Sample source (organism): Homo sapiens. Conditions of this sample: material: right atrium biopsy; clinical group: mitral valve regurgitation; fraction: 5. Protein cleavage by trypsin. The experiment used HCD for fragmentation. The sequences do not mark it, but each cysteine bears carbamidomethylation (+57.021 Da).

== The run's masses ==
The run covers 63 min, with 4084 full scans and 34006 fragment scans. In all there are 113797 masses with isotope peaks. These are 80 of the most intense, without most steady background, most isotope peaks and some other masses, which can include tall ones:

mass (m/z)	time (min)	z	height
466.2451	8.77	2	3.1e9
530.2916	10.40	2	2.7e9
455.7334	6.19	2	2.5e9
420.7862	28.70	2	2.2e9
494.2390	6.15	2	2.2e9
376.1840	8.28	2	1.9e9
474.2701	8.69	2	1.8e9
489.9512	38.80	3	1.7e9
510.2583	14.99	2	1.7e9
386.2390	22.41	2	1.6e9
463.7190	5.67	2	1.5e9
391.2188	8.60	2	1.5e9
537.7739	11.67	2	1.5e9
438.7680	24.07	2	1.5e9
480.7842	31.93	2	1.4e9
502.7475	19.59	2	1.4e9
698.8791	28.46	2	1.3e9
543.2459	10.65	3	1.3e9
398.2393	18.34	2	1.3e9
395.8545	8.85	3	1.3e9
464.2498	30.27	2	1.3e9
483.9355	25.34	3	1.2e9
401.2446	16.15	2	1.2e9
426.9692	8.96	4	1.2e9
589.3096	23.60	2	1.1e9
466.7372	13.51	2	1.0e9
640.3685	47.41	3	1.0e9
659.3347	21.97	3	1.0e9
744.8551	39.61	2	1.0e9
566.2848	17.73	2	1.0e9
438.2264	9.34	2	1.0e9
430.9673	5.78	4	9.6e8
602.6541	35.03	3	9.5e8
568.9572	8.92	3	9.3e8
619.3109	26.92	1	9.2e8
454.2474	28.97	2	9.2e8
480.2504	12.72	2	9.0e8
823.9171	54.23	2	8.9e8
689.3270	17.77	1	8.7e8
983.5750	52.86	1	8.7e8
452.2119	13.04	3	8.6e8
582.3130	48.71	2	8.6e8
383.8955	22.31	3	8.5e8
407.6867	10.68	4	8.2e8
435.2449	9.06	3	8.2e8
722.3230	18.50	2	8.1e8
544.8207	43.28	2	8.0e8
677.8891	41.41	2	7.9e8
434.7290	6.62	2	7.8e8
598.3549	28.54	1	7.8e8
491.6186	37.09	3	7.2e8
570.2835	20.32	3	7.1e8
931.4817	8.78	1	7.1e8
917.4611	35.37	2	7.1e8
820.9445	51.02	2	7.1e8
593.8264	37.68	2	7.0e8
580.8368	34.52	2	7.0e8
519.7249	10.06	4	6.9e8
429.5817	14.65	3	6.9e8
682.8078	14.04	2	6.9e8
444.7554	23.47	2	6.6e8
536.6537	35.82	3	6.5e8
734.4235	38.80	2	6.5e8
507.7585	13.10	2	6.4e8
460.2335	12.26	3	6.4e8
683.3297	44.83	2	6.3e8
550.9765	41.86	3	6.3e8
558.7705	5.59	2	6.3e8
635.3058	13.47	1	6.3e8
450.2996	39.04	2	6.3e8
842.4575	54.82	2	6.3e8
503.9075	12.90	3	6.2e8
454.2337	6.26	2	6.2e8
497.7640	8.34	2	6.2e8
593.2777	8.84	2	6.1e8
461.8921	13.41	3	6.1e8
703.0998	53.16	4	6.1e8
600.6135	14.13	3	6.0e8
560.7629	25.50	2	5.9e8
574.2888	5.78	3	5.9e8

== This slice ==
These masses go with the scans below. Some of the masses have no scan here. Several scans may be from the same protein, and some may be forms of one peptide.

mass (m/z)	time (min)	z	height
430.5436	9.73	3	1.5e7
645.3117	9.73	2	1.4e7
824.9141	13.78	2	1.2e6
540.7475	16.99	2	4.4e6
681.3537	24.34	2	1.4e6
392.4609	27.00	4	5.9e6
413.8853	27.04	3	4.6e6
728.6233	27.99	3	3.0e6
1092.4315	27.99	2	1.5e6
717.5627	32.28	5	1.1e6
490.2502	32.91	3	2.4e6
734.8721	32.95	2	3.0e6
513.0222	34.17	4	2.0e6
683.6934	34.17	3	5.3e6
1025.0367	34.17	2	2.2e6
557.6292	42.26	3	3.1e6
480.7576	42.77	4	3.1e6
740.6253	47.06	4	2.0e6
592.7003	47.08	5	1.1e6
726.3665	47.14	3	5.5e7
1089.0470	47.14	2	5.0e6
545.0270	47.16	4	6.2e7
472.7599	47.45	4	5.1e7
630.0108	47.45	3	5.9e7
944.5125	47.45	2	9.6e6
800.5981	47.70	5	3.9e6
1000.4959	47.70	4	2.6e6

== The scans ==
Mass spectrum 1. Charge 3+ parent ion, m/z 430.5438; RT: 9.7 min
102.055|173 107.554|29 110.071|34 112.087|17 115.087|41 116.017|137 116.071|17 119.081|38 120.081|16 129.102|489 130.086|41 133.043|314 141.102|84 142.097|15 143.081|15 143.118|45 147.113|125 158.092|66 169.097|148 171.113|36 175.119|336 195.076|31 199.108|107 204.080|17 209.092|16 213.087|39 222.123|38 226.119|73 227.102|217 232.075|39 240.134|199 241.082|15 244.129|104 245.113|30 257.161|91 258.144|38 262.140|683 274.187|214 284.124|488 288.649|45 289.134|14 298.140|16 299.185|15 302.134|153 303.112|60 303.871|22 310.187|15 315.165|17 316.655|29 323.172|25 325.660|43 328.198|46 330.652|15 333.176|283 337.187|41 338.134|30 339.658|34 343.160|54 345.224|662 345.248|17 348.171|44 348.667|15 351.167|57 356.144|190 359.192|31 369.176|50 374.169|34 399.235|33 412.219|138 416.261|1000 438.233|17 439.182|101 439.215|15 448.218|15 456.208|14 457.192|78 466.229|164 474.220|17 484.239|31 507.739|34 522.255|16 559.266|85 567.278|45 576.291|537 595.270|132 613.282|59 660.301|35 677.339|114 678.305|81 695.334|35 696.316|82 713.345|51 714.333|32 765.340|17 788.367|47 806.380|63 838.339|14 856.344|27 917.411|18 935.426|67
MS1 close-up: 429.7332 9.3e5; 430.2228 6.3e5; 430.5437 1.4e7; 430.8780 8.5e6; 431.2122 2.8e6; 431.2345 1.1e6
Peak annotations:
416.261: y4
345.224: y3
576.291: y5
175.119: y1
133.043: immonium C(cam)
227.102: int. PE
274.187: y2
240.134: b2-18
356.144: int. PEE
102.055: a1
466.229: b4-18
169.097: b3-18^2+
595.270: b5-18
677.339: y6
199.108: int. PE-28
257.161: y2-17
559.266: y5-17
696.316: b6-18
457.192: int. PEET
935.426: y8
158.092: y1-17
806.380: y7
303.112: int. CAA
613.282: b5
788.367: y7-18
328.198: y3-17
143.118: int. AV-28
288.649: y5^2+
115.087: int. AA-28
337.187: b3-18
232.075: int. CA
258.144: b2
171.113: int. AV
507.739: y9-18^2+
399.235: y4-17
714.333: b6
484.239: b4
338.134: int. PEE-18
856.344: b7-18
917.411: y8-18
204.080: int. CA-28
112.087: immonium R-17
298.140: b5-18^2+
209.092: int. PE-18
143.081: int. AA
348.667: b6-18^2+
Proposed peptide: EKPEETCAAVR
How sure: very strong

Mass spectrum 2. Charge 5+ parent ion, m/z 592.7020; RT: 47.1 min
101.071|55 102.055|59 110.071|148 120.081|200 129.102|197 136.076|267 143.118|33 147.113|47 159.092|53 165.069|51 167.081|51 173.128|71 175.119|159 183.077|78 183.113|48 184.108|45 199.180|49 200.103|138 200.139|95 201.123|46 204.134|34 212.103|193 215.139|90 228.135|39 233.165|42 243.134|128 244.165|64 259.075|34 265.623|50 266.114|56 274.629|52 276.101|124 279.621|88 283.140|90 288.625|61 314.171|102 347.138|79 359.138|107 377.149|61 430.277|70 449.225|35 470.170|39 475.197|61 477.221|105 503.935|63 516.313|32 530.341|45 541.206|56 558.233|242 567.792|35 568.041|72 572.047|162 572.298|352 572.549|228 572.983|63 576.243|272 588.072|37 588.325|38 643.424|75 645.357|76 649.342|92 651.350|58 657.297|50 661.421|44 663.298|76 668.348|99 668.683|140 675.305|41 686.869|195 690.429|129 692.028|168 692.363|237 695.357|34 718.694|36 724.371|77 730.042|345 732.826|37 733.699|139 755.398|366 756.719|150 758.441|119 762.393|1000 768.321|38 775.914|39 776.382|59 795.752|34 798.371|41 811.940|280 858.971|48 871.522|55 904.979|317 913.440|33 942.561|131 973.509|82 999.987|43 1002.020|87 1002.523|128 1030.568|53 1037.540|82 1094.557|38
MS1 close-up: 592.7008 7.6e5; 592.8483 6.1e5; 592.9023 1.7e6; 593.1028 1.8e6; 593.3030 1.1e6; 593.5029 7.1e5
Peak annotations:
762.393: y20^3+
755.398: y13^2+
730.042: y19^3+
904.979: y15^2+
811.940: y14^2+
576.243: b5
558.233: b5-18
692.363: y18^3+ iso1
120.081: immonium F
686.869: y12^2+
212.103: int. PN
692.028: y18^3+
175.119: y1
110.071: immonium H
668.683: y17^3+ iso1
200.103: b2
690.429: y6
1002.523: y17^2+ iso1
276.101: int. QM(ox)
359.138: int. M(ox)QT-18
477.221: int. PNAGH
668.348: y17^3+
649.342: y16^3+
283.140: b3-64
1002.020: y17^2+
1037.540: y18^2+
973.509: y16^2+
347.138: b3
183.077: b2-17
663.298: int. PNAGHW
173.128: int. TV-28
430.277: y4
503.935: y13^3+
377.149: int. M(ox)QT
475.197: b4
651.350: y11^2+
101.071: immonium Q
1030.568: y9
159.092: immonium W
657.297: b6-18
183.113: int. TV-18
201.123: int. TV
184.108: int. PN-28
675.305: b6
1094.557: y19^2+
Proposed peptide: AQM(ox)QTVPNAGHWIHADRPQDFIAAIR
How sure: very strong

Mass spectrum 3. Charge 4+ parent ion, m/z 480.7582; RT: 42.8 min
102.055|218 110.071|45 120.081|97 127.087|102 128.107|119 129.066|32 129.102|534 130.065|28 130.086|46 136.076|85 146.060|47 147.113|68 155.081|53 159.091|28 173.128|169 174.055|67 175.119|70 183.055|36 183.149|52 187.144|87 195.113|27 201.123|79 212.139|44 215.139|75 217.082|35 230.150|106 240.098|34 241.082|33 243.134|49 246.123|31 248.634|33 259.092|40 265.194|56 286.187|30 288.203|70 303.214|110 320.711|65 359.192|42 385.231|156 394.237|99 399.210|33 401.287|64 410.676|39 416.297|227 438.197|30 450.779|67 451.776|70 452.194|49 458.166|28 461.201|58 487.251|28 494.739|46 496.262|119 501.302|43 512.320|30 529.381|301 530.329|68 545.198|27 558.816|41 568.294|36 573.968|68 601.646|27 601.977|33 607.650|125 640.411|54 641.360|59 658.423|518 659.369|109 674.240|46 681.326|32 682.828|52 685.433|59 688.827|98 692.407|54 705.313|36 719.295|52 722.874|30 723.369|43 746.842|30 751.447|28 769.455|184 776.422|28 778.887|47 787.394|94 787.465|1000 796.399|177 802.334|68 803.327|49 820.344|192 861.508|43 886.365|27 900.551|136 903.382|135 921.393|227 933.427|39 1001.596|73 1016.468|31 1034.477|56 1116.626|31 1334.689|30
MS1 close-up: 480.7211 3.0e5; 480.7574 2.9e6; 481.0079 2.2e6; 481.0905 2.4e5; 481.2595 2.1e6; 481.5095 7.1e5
Peak annotations:
787.465: y6
129.102: y1-18
658.423: y5
529.381: y4
416.297: y3
102.055: immonium E
769.455: y6-18
796.399: y12^2+
173.128: a2
385.231: y6-18^2+
900.551: y7
607.650: y14^3+
303.214: y2
230.150: int. TK
394.237: y6^2+
787.394: y12-18^2+
187.144: int. TI-28
201.123: b2
215.139: int. TI
1001.596: y8
573.968: y13^3+
147.113: y1
450.779: y7^2+
320.711: y5-18^2+
265.194: y4^2+
640.411: y5-18
243.134: int. IE
130.086: y1-17
212.139: int. TK-18
723.369: y11-17^2+
501.302: y8^2+
359.192: int. TKE
558.816: y9^2+
259.092: int. EE
217.082: int. DT
241.082: int. EE-18
1116.626: y9
722.874: y11-18^2+
286.187: y2-17
512.320: int. ELIR
1334.689: y10
159.091: immonium W
487.251: int. TKEQ
Proposed peptide: VTKEQW(diox)DTIEELIRK
How sure: strong

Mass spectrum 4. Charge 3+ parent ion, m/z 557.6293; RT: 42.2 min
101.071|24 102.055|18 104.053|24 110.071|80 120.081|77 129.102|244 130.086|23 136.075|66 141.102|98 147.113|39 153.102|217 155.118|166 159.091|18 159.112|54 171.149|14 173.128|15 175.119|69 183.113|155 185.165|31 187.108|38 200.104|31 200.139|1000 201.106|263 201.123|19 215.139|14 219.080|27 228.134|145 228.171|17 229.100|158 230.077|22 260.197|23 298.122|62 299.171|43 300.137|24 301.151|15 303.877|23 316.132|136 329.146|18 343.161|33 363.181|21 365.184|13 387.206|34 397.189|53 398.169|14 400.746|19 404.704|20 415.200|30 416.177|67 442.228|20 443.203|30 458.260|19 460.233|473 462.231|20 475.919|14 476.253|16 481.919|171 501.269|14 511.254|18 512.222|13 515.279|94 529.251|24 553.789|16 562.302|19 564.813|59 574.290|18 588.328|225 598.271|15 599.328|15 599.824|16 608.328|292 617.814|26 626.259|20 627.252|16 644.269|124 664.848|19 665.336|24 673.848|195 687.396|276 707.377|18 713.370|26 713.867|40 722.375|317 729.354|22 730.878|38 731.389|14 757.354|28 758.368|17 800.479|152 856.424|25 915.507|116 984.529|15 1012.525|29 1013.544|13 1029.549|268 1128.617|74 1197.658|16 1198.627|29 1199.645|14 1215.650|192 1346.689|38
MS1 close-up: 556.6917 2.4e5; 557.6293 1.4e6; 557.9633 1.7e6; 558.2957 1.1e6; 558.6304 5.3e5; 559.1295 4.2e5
Peak annotations:
200.139: a2
460.233: y4
722.375: y13^2+
608.328: y11^2+
687.396: y6
1029.549: y9
201.106: int. PM-28
588.328: y5
673.848: y12^2+
1215.650: y11
481.919: y13^3+
229.100: int. PM
800.479: y7
228.134: b2
316.132: int. PMS
644.269: int. PMSVND
915.507: y8
515.279: y9^2+
1128.617: y10
175.119: y1
416.177: int. SVND
298.122: int. PMS-18
564.813: y10^2+
159.112: int. SV-28
713.867: y13-17^2+
187.108: int. SV
1346.689: y12
343.161: int. NDI
415.200: int. PMSV
443.203: y4-17
1012.525: y9-17
1198.627: y11-17
219.080: int. MS
713.370: y13-18^2+
665.336: y12-17^2+
104.053: immonium M
230.077: int. ND
363.181: y3
442.228: int. VNDI
400.746: y7^2+
458.260: y8^2+
664.848: y12-18^2+
329.146: int. VND
228.171: int. VK
599.824: y11-18^2+ iso1
301.151: int. SVN
599.328: y11-18^2+
Proposed peptide: NIPMSVNDIVKPGMR
How sure: very strong

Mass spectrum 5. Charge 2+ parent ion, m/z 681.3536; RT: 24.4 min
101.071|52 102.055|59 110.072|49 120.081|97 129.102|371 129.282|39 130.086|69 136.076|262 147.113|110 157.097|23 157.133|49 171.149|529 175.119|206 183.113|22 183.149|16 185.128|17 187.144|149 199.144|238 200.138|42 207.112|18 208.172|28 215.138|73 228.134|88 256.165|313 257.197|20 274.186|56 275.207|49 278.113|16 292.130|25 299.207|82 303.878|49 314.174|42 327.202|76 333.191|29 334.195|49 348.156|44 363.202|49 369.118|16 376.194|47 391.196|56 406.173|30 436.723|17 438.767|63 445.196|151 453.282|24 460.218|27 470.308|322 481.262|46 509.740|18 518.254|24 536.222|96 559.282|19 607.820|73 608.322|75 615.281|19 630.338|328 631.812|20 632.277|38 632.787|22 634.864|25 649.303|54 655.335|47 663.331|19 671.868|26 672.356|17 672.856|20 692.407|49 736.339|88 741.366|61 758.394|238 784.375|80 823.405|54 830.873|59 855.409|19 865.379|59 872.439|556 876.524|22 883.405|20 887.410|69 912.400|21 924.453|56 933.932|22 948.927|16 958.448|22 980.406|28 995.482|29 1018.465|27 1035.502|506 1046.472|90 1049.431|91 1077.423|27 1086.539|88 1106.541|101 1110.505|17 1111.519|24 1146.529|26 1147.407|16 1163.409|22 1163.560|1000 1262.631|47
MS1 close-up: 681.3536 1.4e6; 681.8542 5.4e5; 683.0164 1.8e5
Peak annotations:
1163.560: y10
872.439: y7
171.149: a2
1035.502: y8
129.102: int. VG-28
630.338: y5
470.308: y4
256.165: b3
136.076: immonium Y
199.144: b2
758.394: y6
175.119: y1
1106.541: y9
228.134: int. VGA
299.207: a4
327.202: b4
741.366: y6-17
391.196: int. VGAY
274.186: y2
101.071: immonium Q
1262.631: y11
406.173: int. YNQ
1146.529: y10-17
292.130: int. GAY
518.254: y8^2+
453.282: y4-17
157.097: int. VG
631.812: y11^2+
855.409: y7-17
509.740: y8-17^2+
436.723: y7^2+
278.113: int. YN
Proposed peptide: VVGAYNQCPVVR
How sure: very strong

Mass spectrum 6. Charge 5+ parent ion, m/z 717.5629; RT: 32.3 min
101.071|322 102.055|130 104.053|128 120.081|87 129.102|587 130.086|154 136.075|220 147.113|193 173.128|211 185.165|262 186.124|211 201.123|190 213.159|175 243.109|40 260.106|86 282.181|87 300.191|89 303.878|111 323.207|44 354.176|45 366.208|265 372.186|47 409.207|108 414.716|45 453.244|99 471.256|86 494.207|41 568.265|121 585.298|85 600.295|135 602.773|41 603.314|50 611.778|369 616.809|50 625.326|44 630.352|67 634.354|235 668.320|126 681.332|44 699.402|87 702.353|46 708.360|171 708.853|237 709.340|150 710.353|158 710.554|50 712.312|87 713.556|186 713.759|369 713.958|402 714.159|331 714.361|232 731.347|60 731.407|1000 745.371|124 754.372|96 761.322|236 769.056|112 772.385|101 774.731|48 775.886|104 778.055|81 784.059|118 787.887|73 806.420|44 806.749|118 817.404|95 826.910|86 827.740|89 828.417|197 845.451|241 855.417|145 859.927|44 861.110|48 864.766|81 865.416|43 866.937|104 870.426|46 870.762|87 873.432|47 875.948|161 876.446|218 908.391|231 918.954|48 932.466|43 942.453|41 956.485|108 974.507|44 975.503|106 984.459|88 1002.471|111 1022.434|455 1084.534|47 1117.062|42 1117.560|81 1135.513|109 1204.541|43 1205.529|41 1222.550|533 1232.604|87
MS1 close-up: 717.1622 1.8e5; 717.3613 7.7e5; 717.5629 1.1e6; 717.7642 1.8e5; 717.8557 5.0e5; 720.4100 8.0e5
Peak annotations: none made
Proposed peptide: not identified

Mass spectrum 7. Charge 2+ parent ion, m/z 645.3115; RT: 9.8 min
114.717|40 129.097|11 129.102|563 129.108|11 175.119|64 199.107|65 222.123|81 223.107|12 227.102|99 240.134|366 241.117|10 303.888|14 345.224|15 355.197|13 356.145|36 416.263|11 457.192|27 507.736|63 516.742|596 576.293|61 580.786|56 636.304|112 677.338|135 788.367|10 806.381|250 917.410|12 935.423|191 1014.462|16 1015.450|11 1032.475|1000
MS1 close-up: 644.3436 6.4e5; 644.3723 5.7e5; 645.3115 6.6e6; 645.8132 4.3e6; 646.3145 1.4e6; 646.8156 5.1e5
Same neutral mass as scan 1, in a different charge state and at about the same time. Shared peaks include that scan's y1, y3, y4, y5, y6, y7 and y8.
Peak annotations:
1032.475: y9
516.742: y9^2+
240.134: b2-18
806.381: y7
935.423: y8
677.338: y6
636.304: parent-18^2+
227.102: int. PE
199.107: int. PE-28
175.119: y1
507.736: y9-18^2+
576.293: y5
580.786: y10^2+
356.145: int. PEE
457.192: int. PEET
1014.462: y9-18
345.224: y3
355.197: b3
917.410: y8-18
416.263: y4
1015.450: y9-17
788.367: y7-18
241.117: b2-17
Proposed peptide: EKPEETCAAVR
How sure: very strong

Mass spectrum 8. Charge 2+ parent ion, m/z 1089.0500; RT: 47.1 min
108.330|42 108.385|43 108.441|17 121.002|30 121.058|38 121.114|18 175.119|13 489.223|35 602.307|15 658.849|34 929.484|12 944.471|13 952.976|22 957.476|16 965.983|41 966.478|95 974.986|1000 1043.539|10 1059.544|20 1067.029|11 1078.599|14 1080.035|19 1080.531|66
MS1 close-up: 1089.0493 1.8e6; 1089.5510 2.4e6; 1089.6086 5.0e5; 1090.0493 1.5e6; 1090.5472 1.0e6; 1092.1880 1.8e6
Peak annotations:
974.986: y17^2+
966.478: y17-17^2+
1080.531: parent-17^2+
965.983: y17-18^2+
489.223: y4
658.849: y11^2+
1059.544: y9
1080.035: parent-18^2+
602.307: y5
175.119: y1
Proposed peptide: LDPTGTFEKEMIGRIPCGR
How sure: strong

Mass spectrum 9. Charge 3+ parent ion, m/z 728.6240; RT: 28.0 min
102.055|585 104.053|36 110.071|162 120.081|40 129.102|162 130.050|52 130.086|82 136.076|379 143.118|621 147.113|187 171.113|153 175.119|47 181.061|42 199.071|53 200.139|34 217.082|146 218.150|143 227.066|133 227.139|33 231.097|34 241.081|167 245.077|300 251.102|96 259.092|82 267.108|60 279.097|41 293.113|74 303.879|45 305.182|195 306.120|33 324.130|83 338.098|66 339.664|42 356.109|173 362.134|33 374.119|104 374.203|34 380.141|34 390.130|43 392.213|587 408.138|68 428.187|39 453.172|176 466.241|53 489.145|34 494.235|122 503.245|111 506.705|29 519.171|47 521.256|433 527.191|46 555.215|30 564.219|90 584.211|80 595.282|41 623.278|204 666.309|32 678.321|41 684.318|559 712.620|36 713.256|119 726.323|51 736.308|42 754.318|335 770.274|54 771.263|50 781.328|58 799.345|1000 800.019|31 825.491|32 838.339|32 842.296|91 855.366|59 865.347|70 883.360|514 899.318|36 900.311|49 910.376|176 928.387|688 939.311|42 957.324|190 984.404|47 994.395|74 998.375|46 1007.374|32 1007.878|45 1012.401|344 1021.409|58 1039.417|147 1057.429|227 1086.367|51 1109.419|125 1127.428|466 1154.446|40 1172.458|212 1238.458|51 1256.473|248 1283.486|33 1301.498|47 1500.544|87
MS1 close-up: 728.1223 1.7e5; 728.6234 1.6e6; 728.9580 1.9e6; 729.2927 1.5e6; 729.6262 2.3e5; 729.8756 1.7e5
Peak annotations:
799.345: y7
928.387: y8
143.118: a2
392.213: y4
102.055: immonium E
684.318: y6
883.360: b8
1127.428: b10
521.256: y5
136.076: immonium Y
1012.401: b9
754.318: b7
245.077: int. ED
1256.473: b11
1057.429: y9
1172.458: y10
623.278: b6
305.182: y3
147.113: y1
910.376: y8-18
453.172: int. GEHE
356.109: int. EED-18
241.081: int. EE-18
129.102: y1-18
110.071: immonium H
171.113: b2
1039.417: y9-18
217.082: int. ES
218.150: y2
227.066: int. ED-18
1109.419: b10-18
494.235: b5
503.245: y5-18
374.119: int. EED
251.102: int. DY-28
564.219: b10^2+
1500.544: b13
324.130: int. GEH
259.092: int. EE
130.086: y1-17
293.113: int. YE
994.395: b9-18
865.347: b8-18
408.138: int. EDY
267.108: int. EH
855.366: a8
781.328: y7-18
199.071: int. ES-18
466.241: a5
1238.458: b11-18
726.323: a7
1301.498: y11
519.171: int. EMEE
984.404: a9
527.191: int. EHEM
998.375: y17-18^2+
1007.878: y17^2+ iso1
390.130: int. EME
736.308: b7-18
595.282: a6
279.097: int. DY
1154.446: y10-18
104.053: immonium M
231.097: int. EE-28
489.145: int. DEED
374.203: y4-18
200.139: a3
1283.486: y11-18
306.120: int. GEH-18
666.309: y6-18
1007.374: y17^2+
555.215: b10-18^2+
506.705: b9^2+
Proposed peptide: GLGEHEMEEDEEDYESSAK
How sure: very strong

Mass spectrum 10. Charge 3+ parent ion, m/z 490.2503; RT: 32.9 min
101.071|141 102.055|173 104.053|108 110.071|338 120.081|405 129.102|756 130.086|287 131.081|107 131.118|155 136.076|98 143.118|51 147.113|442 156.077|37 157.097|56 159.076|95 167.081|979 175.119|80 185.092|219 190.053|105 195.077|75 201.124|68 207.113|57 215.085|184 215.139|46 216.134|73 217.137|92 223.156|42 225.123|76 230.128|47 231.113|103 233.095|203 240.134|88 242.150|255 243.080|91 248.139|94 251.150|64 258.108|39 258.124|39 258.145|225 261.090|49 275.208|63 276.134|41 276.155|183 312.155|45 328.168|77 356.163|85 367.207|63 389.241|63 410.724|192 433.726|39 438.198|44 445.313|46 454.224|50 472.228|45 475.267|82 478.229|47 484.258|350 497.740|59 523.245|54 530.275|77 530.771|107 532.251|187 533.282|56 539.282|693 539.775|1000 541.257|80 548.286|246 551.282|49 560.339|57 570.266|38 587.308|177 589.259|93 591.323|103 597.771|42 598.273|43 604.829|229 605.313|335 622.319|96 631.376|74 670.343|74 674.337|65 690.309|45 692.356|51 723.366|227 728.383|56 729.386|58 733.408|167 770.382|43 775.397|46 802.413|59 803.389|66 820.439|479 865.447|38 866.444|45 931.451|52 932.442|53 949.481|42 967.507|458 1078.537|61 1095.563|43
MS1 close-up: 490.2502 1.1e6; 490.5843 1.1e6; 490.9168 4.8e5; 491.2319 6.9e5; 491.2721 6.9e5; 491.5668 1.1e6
Peak annotations:
539.775: y9-17^2+
129.102: y1-18
539.282: y9-18^2+
820.439: y7
967.507: y8
147.113: y1
120.081: immonium F
484.258: y8^2+
605.313: y5
130.086: y1-17
242.150: int. IQ
548.286: y9^2+
604.829: y10^2+
258.145: y2-18
233.095: a2
410.724: y7^2+
276.155: y2
587.308: y5-18
102.055: a1
733.408: y6
101.071: immonium Q
104.053: immonium M
248.139: int. QF-28
243.080: b2-18
356.163: b3-18
670.343: y11^2+
216.134: int. SK
367.207: y6^2+
389.241: y3
1078.537: y9-17
261.090: b2
478.229: int. FSKD
215.139: int. TL
1095.563: y9
276.134: int. QF
Proposed peptide: EMIQFSKDTLEK
How sure: very strong

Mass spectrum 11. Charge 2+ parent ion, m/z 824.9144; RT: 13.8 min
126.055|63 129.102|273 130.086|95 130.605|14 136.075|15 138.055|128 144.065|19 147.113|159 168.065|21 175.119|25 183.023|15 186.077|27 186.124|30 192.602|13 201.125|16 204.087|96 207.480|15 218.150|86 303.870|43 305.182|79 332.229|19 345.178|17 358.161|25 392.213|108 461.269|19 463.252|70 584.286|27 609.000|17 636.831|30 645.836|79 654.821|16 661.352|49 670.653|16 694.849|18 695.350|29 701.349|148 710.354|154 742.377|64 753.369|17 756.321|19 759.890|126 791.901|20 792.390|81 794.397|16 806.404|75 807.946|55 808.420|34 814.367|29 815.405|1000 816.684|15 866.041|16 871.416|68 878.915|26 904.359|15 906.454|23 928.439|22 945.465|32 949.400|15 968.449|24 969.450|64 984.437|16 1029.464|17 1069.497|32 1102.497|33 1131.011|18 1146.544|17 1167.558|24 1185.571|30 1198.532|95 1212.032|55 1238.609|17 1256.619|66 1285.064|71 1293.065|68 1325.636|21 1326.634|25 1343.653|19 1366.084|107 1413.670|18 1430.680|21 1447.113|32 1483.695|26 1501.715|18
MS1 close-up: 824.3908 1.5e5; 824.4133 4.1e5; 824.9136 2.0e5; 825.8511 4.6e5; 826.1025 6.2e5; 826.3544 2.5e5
Peak annotations: none made
Proposed peptide: none found

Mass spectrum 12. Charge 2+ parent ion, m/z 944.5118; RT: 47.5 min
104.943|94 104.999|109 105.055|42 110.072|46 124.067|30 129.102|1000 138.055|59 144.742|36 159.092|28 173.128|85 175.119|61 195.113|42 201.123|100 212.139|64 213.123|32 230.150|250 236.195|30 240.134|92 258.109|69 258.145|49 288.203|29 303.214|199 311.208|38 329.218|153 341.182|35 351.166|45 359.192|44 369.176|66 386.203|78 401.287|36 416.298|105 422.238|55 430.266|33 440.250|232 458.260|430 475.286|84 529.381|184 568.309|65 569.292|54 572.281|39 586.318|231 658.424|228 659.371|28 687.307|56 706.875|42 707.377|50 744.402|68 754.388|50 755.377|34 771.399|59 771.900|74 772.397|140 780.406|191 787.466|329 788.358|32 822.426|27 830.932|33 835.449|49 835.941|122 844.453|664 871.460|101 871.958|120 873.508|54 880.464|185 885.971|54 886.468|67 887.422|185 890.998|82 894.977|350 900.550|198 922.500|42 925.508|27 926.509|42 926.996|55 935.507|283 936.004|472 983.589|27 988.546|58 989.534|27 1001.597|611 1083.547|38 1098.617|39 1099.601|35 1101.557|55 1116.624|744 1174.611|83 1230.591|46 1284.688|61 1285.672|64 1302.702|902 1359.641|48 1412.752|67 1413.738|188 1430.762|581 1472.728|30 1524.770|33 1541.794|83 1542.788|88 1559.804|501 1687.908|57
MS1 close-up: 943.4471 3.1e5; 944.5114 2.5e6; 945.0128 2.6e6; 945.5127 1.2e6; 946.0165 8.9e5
Compared with scan 3, the neutral mass is about 31.99 Da lighter. Shared peaks include scan 3's y2, y3, y4, y5, y6, y7, y8 and y9. Shifted by that mass, divided by the ion's charge: that scan's y10 to 1302.702, y12^2+ to 780.406.
Peak annotations:
129.102: y1-18
1302.702: y10
1116.624: y9
844.453: y13^2+
1001.597: y8
1430.762: y11
1559.804: y12
936.004: parent-17^2+
458.260: b4
894.977: y14^2+
787.466: y6
935.507: parent-18^2+
230.150: int. TK
440.250: b4-18
586.318: b5
658.424: y5
303.214: y2
900.550: y7
780.406: y12^2+
1413.738: y11-17
887.422: b7
529.381: y4
329.218: b3
772.397: b6
835.941: y13-17^2+
871.958: b14^2+ iso1
416.298: y3
871.460: b14^2+
201.123: b2
240.134: int. KE-18
1542.788: y12-17
173.128: a2
1541.794: y12-18
386.203: int. KEQ
771.900: y12-17^2+
258.109: int. EQ
744.402: a6
886.468: y14-17^2+
1412.752: y11-18
568.309: b5-18
212.139: int. TK-18
1285.672: y10-17
1284.688: y10-18
771.399: y12-18^2+
1687.908: y13
1101.557: b9
885.971: y14-18^2+
569.292: b5-17
707.377: y11-17^2+
754.388: b6-18
258.145: int. KE
835.449: y13-18^2+
1359.641: b11
1230.591: b10
359.192: int. TKE
706.875: y11-18^2+
1098.617: y9-18
572.281: int. KEQW
1083.547: b9-18
311.208: b3-18
1099.601: y9-17
341.182: int. TKE-18
755.377: b6-17
430.266: a4
1472.728: b12
159.092: immonium W
983.589: y8-18
Proposed peptide: VTKEQWDTIEELIRK
How sure: very strong

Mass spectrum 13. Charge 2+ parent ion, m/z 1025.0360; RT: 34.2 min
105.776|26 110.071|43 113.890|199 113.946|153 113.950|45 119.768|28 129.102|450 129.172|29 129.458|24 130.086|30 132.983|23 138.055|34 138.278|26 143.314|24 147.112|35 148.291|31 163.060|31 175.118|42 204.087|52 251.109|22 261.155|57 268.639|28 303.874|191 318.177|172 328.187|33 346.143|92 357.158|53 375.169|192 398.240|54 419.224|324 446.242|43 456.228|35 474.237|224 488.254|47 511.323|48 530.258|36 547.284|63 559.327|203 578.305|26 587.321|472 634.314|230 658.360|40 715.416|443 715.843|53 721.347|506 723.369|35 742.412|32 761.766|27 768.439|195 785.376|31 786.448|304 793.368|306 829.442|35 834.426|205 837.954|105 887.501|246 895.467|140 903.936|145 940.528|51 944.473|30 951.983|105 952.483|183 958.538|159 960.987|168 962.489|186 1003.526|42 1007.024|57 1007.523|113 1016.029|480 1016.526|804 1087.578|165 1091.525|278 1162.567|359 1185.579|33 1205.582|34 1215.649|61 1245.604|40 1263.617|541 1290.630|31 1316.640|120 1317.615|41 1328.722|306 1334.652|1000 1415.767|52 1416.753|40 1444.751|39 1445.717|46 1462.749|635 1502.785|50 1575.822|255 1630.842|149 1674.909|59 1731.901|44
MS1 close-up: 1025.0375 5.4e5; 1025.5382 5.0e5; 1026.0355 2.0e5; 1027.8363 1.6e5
Peak annotations:
1334.652: y13
1016.526: parent-17^2+
1462.749: y14
1263.617: y12
721.347: y7
1016.029: parent-18^2+
587.321: b5
129.102: y1-18
715.416: b6
1162.567: y11
419.224: y4
1328.722: b12
786.448: b7
1091.525: y10
1575.822: y15
887.501: b8
634.314: y6
474.237: b4
834.426: y8
559.327: a5
768.439: b7-18
375.169: b3
962.489: y9
952.483: y18-17^2+
318.177: y3
960.987: y18^2+
1087.578: b10
958.538: b9
1630.842: b15
895.467: y17^2+
1316.640: y13-18
837.954: y16^2+
951.983: b18^2+
346.143: int. MDV
547.284: y5
1215.649: b11
1674.909: y16
261.155: y2
357.158: b3-18
940.528: b9-18
1502.785: b14
1445.717: y14-17
1731.901: b16
446.242: a4
1317.615: y13-17
1245.604: y12-18
530.258: y5-17
829.442: y16-17^2+
723.369: y14-17^2+
147.112: y1
456.228: b4-18
328.187: int. DVL
130.086: y1-17
944.473: y9-18
Proposed peptide: KMDVLKATAEQISSQTGNK
How sure: very strong

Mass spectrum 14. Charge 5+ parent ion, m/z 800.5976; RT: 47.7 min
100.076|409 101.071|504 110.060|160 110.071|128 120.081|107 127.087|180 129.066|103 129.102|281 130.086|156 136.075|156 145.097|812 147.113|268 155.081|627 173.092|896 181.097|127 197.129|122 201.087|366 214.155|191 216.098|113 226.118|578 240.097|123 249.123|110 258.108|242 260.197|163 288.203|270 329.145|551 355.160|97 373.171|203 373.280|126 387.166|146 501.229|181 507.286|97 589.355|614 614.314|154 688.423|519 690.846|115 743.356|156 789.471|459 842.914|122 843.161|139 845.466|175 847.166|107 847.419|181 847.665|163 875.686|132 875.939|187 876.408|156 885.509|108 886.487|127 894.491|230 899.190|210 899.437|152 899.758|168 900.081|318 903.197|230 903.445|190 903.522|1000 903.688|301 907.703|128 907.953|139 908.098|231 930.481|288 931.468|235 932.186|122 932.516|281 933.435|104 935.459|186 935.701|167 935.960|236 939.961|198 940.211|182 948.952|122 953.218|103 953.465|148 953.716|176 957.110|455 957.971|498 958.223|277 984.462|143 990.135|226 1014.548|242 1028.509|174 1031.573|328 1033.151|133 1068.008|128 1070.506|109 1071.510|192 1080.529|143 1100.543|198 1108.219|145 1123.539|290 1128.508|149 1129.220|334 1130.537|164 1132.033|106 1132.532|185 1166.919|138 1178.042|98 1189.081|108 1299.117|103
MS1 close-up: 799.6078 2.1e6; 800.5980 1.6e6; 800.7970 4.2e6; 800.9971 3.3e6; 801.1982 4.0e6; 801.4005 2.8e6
Peak annotations:
173.092: b2
145.097: a2
155.081: b2-18
589.355: y5
226.118: b3-18
329.145: int. AEQ
688.423: y6
101.071: immonium Q
789.471: y7
957.110: b26^3+
201.087: int. AE
1129.220: y30^3+
1031.573: y9
930.481: y16^2+
129.102: y1-18
147.113: y1
258.108: int. EQ
1014.548: y9-17
908.098: b25^3+
990.135: b27^3+
373.171: b4
1132.532: y19^2+ iso1
501.229: b5
1028.509: y27^3+
260.197: y2
130.086: y1-17
614.314: b6
1166.919: y31^3+
1068.008: y18^2+
110.071: immonium H
886.487: y8-17
373.280: y3
240.097: int. EQ-18
216.098: int. SQ
1070.506: b20^2+
1189.081: b22-18^2+
885.509: y8-18
1132.033: y19^2+
355.160: b4-18
507.286: y9-18^2+
Proposed peptide: ATAEQISSQTGNKVHAIQCDVRDPDM(ox)VQNTVSELIK
How sure: very strong

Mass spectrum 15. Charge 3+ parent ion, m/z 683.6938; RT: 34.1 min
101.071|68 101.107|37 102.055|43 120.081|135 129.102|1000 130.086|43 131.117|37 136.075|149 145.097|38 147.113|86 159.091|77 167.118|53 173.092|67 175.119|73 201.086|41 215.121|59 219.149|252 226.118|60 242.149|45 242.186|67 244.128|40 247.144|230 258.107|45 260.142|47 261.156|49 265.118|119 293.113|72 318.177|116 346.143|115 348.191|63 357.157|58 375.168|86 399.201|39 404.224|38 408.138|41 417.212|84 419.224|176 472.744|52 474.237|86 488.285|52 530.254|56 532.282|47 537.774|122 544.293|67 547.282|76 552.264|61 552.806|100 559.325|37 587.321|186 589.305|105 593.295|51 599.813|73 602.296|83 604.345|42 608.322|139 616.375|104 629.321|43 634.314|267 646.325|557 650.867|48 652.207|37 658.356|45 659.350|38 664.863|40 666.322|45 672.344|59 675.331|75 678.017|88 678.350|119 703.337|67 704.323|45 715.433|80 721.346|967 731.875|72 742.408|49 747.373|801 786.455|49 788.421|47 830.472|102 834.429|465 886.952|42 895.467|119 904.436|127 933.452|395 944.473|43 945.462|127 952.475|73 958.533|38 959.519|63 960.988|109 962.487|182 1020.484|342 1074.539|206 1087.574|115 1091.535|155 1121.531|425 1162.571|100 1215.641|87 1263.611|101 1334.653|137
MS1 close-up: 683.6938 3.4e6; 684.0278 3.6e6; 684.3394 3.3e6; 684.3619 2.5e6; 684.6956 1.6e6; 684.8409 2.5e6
The same neutral mass as scan 13, in a different charge state and at about the same time. Recurring here: that scan's y8, y9, y10, y11, y12, y13, y17^2+ and y18^2+.
Peak annotations:
129.102: y1-18
721.346: y7
834.429: y8
634.314: y6
587.321: b5
962.487: y9
419.224: y4
1091.535: y10
608.322: b11^2+
1334.653: y13
945.462: y9-17
895.467: y17^2+
678.350: parent-17^3+ iso1
318.177: y3
346.143: int. MDV
1087.574: b10
960.988: y18^2+
1263.611: y12
1162.571: y11
678.017: parent-17^3+
1215.641: b11
474.237: b4
147.113: y1
375.168: b3
547.282: y5
952.475: y18-17^2+
599.813: b11-17^2+
731.875: y14^2+
101.071: immonium Q
544.293: b10^2+
703.337: y7-18
357.157: b3-18
530.254: y5-17
472.744: y9-18^2+
786.455: b7
261.156: y2
788.421: y15^2+
260.142: b2
704.323: y7-17
130.086: y1-17
944.473: y9-18
102.055: immonium E
886.952: y17-17^2+
664.863: b12^2+
244.128: y2-17
958.533: b9
559.325: a5
101.107: a1
Proposed peptide: KMDVLKATAEQISSQTGNK
How sure: very strong
Likely also present: VFTSWTGGGAAASR (2+), giving y1 175.119, b2 247.144, b3 348.191, y4 404.224, y6 532.282, y7 589.305, y8 646.325, y9 747.373, y10 933.452, y11 1020.484, y12 1121.531

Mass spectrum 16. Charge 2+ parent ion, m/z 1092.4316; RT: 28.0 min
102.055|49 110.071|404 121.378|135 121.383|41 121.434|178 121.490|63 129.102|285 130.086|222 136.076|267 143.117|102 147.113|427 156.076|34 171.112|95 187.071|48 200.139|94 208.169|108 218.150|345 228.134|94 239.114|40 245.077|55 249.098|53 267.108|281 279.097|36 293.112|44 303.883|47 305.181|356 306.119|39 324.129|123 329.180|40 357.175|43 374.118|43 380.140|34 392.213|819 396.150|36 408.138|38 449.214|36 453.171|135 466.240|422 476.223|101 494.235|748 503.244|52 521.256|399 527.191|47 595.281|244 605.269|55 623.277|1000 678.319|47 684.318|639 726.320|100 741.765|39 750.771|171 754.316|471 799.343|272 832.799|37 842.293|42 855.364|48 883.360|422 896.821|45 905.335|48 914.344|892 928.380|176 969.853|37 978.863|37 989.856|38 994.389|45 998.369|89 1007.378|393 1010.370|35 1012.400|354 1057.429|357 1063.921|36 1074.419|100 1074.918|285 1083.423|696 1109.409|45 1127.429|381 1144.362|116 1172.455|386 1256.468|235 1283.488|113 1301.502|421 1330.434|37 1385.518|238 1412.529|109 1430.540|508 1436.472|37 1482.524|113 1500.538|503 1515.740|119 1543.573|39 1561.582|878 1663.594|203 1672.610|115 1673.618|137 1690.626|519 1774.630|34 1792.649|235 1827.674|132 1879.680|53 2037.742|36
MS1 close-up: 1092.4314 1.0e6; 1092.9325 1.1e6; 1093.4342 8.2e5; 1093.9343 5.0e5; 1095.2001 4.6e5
Same neutral mass as scan 9, at another charge and at about the same time. The peaks in common include that scan's y5, y6, y7, y8, y9, y10, y11 and y17^2+.
Peak annotations:
623.277: b6
914.344: y15^2+
1561.582: y13
392.213: y4
494.235: b5
1083.423: parent-18^2+
684.318: y6
1690.626: y14
1430.540: y12
1500.538: b13
754.316: b7
147.113: y1
883.360: b8
466.240: a5
1301.502: y11
110.071: immonium H
521.256: y5
1007.378: y17^2+
1172.455: y10
1127.429: b10
1057.429: y9
305.181: y3
1012.400: b9
218.150: y2
129.102: y1-18
267.108: int. EH
799.343: y7
136.076: immonium Y
595.281: a6
1385.518: b12
1256.468: b11
1792.649: b15
130.086: y1-17
1663.594: b14
928.380: y8
750.771: b13^2+
1673.618: y14-18 iso1
453.171: int. GEHE
1827.674: y15
324.129: int. GEH
1672.610: y14-18
1283.488: y11-18
1482.524: b13-18
1412.529: y12-18
143.117: a2
476.223: b5-18
726.320: a7
171.112: b2
200.139: a3
228.134: b3
998.369: y17-18^2+
245.077: int. ED
605.269: b6-18
1879.680: b16
249.098: int. EH-18
503.244: y5-18
102.055: immonium E
855.364: a8
187.071: int. GE
905.335: y15-18^2+
527.191: int. EHEM
896.821: b15^2+
994.389: b9-18
1109.409: b10-18
293.112: int. YE
357.175: b4
374.118: int. EED
329.180: a4
239.114: int. EH-28
306.119: int. GEH-18
1543.573: y13-18
741.765: b13-18^2+
408.138: int. EDY
969.853: y16-18^2+
978.863: y16^2+
1063.921: y18^2+
396.150: int. EHE
2037.742: b18
279.097: int. DY
1010.370: b18-18^2+
1774.630: b15-18
Proposed peptide: GLGEHEMEEDEEDYESSAK
How sure: very strong

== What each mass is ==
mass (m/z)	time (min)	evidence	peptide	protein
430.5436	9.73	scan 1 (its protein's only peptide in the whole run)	EKPEETCAAVR	CTNNA3 (rests on one peptide)
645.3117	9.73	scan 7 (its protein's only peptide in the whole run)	EKPEETCAAVR	CTNNA3 (rests on one peptide)
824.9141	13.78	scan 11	unknown	-
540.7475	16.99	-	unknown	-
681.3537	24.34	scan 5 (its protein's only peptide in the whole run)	VVGAYNQCPVVR	GHDC (rests on one peptide)
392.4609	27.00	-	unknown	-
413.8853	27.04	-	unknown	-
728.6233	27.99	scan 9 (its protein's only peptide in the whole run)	GLGEHEMEEDEEDYESSAK	LNPEP (rests on one peptide)
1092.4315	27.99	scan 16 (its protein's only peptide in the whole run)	GLGEHEMEEDEEDYESSAK	LNPEP (rests on one peptide)
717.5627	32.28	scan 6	unknown	-
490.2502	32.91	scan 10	EMIQFSKDTLEK	SMYD1
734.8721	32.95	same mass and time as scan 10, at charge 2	EMIQFSKDTLEK	SMYD1
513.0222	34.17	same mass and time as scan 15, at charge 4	KMDVLKATAEQISSQTGNK	DECR1
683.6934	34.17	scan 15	KMDVLKATAEQISSQTGNK	DECR1
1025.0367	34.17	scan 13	KMDVLKATAEQISSQTGNK	DECR1
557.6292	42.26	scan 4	NIPMSVNDIVKPGMR	DNAJB4
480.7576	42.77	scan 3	VTKEQW(diox)DTIEELIRK	DECR1
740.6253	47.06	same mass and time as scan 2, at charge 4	AQM(ox)QTVPNAGHWIHADRPQDFIAAIR	ABHD11
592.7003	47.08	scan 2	AQM(ox)QTVPNAGHWIHADRPQDFIAAIR	ABHD11
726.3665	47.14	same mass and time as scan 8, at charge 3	LDPTGTFEKEMIGRIPCGR	DECR1
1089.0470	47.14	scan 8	LDPTGTFEKEMIGRIPCGR	DECR1
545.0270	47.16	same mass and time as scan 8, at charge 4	LDPTGTFEKEMIGRIPCGR	DECR1
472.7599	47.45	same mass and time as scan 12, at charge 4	VTKEQWDTIEELIRK	DECR1
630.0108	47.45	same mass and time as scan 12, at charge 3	VTKEQWDTIEELIRK	DECR1
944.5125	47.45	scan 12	VTKEQWDTIEELIRK	DECR1
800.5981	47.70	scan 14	ATAEQISSQTGNKVHAIQCDVRDPDM(ox)VQNTVSELIK	DECR1
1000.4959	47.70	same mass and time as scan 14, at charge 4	ATAEQISSQTGNKVHAIQCDVRDPDM(ox)VQNTVSELIK	DECR1

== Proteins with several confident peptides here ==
- Scans 3, 8, 12, 13, 14 and 15: 4 peptides of 2,4-dienoyl-CoA reductase [(3E)-enoyl-CoA-producing], mitochondrial (DECR1, Q16698). These scans cover residues 92-133, 252-270 and 317-331 of its 335 residues.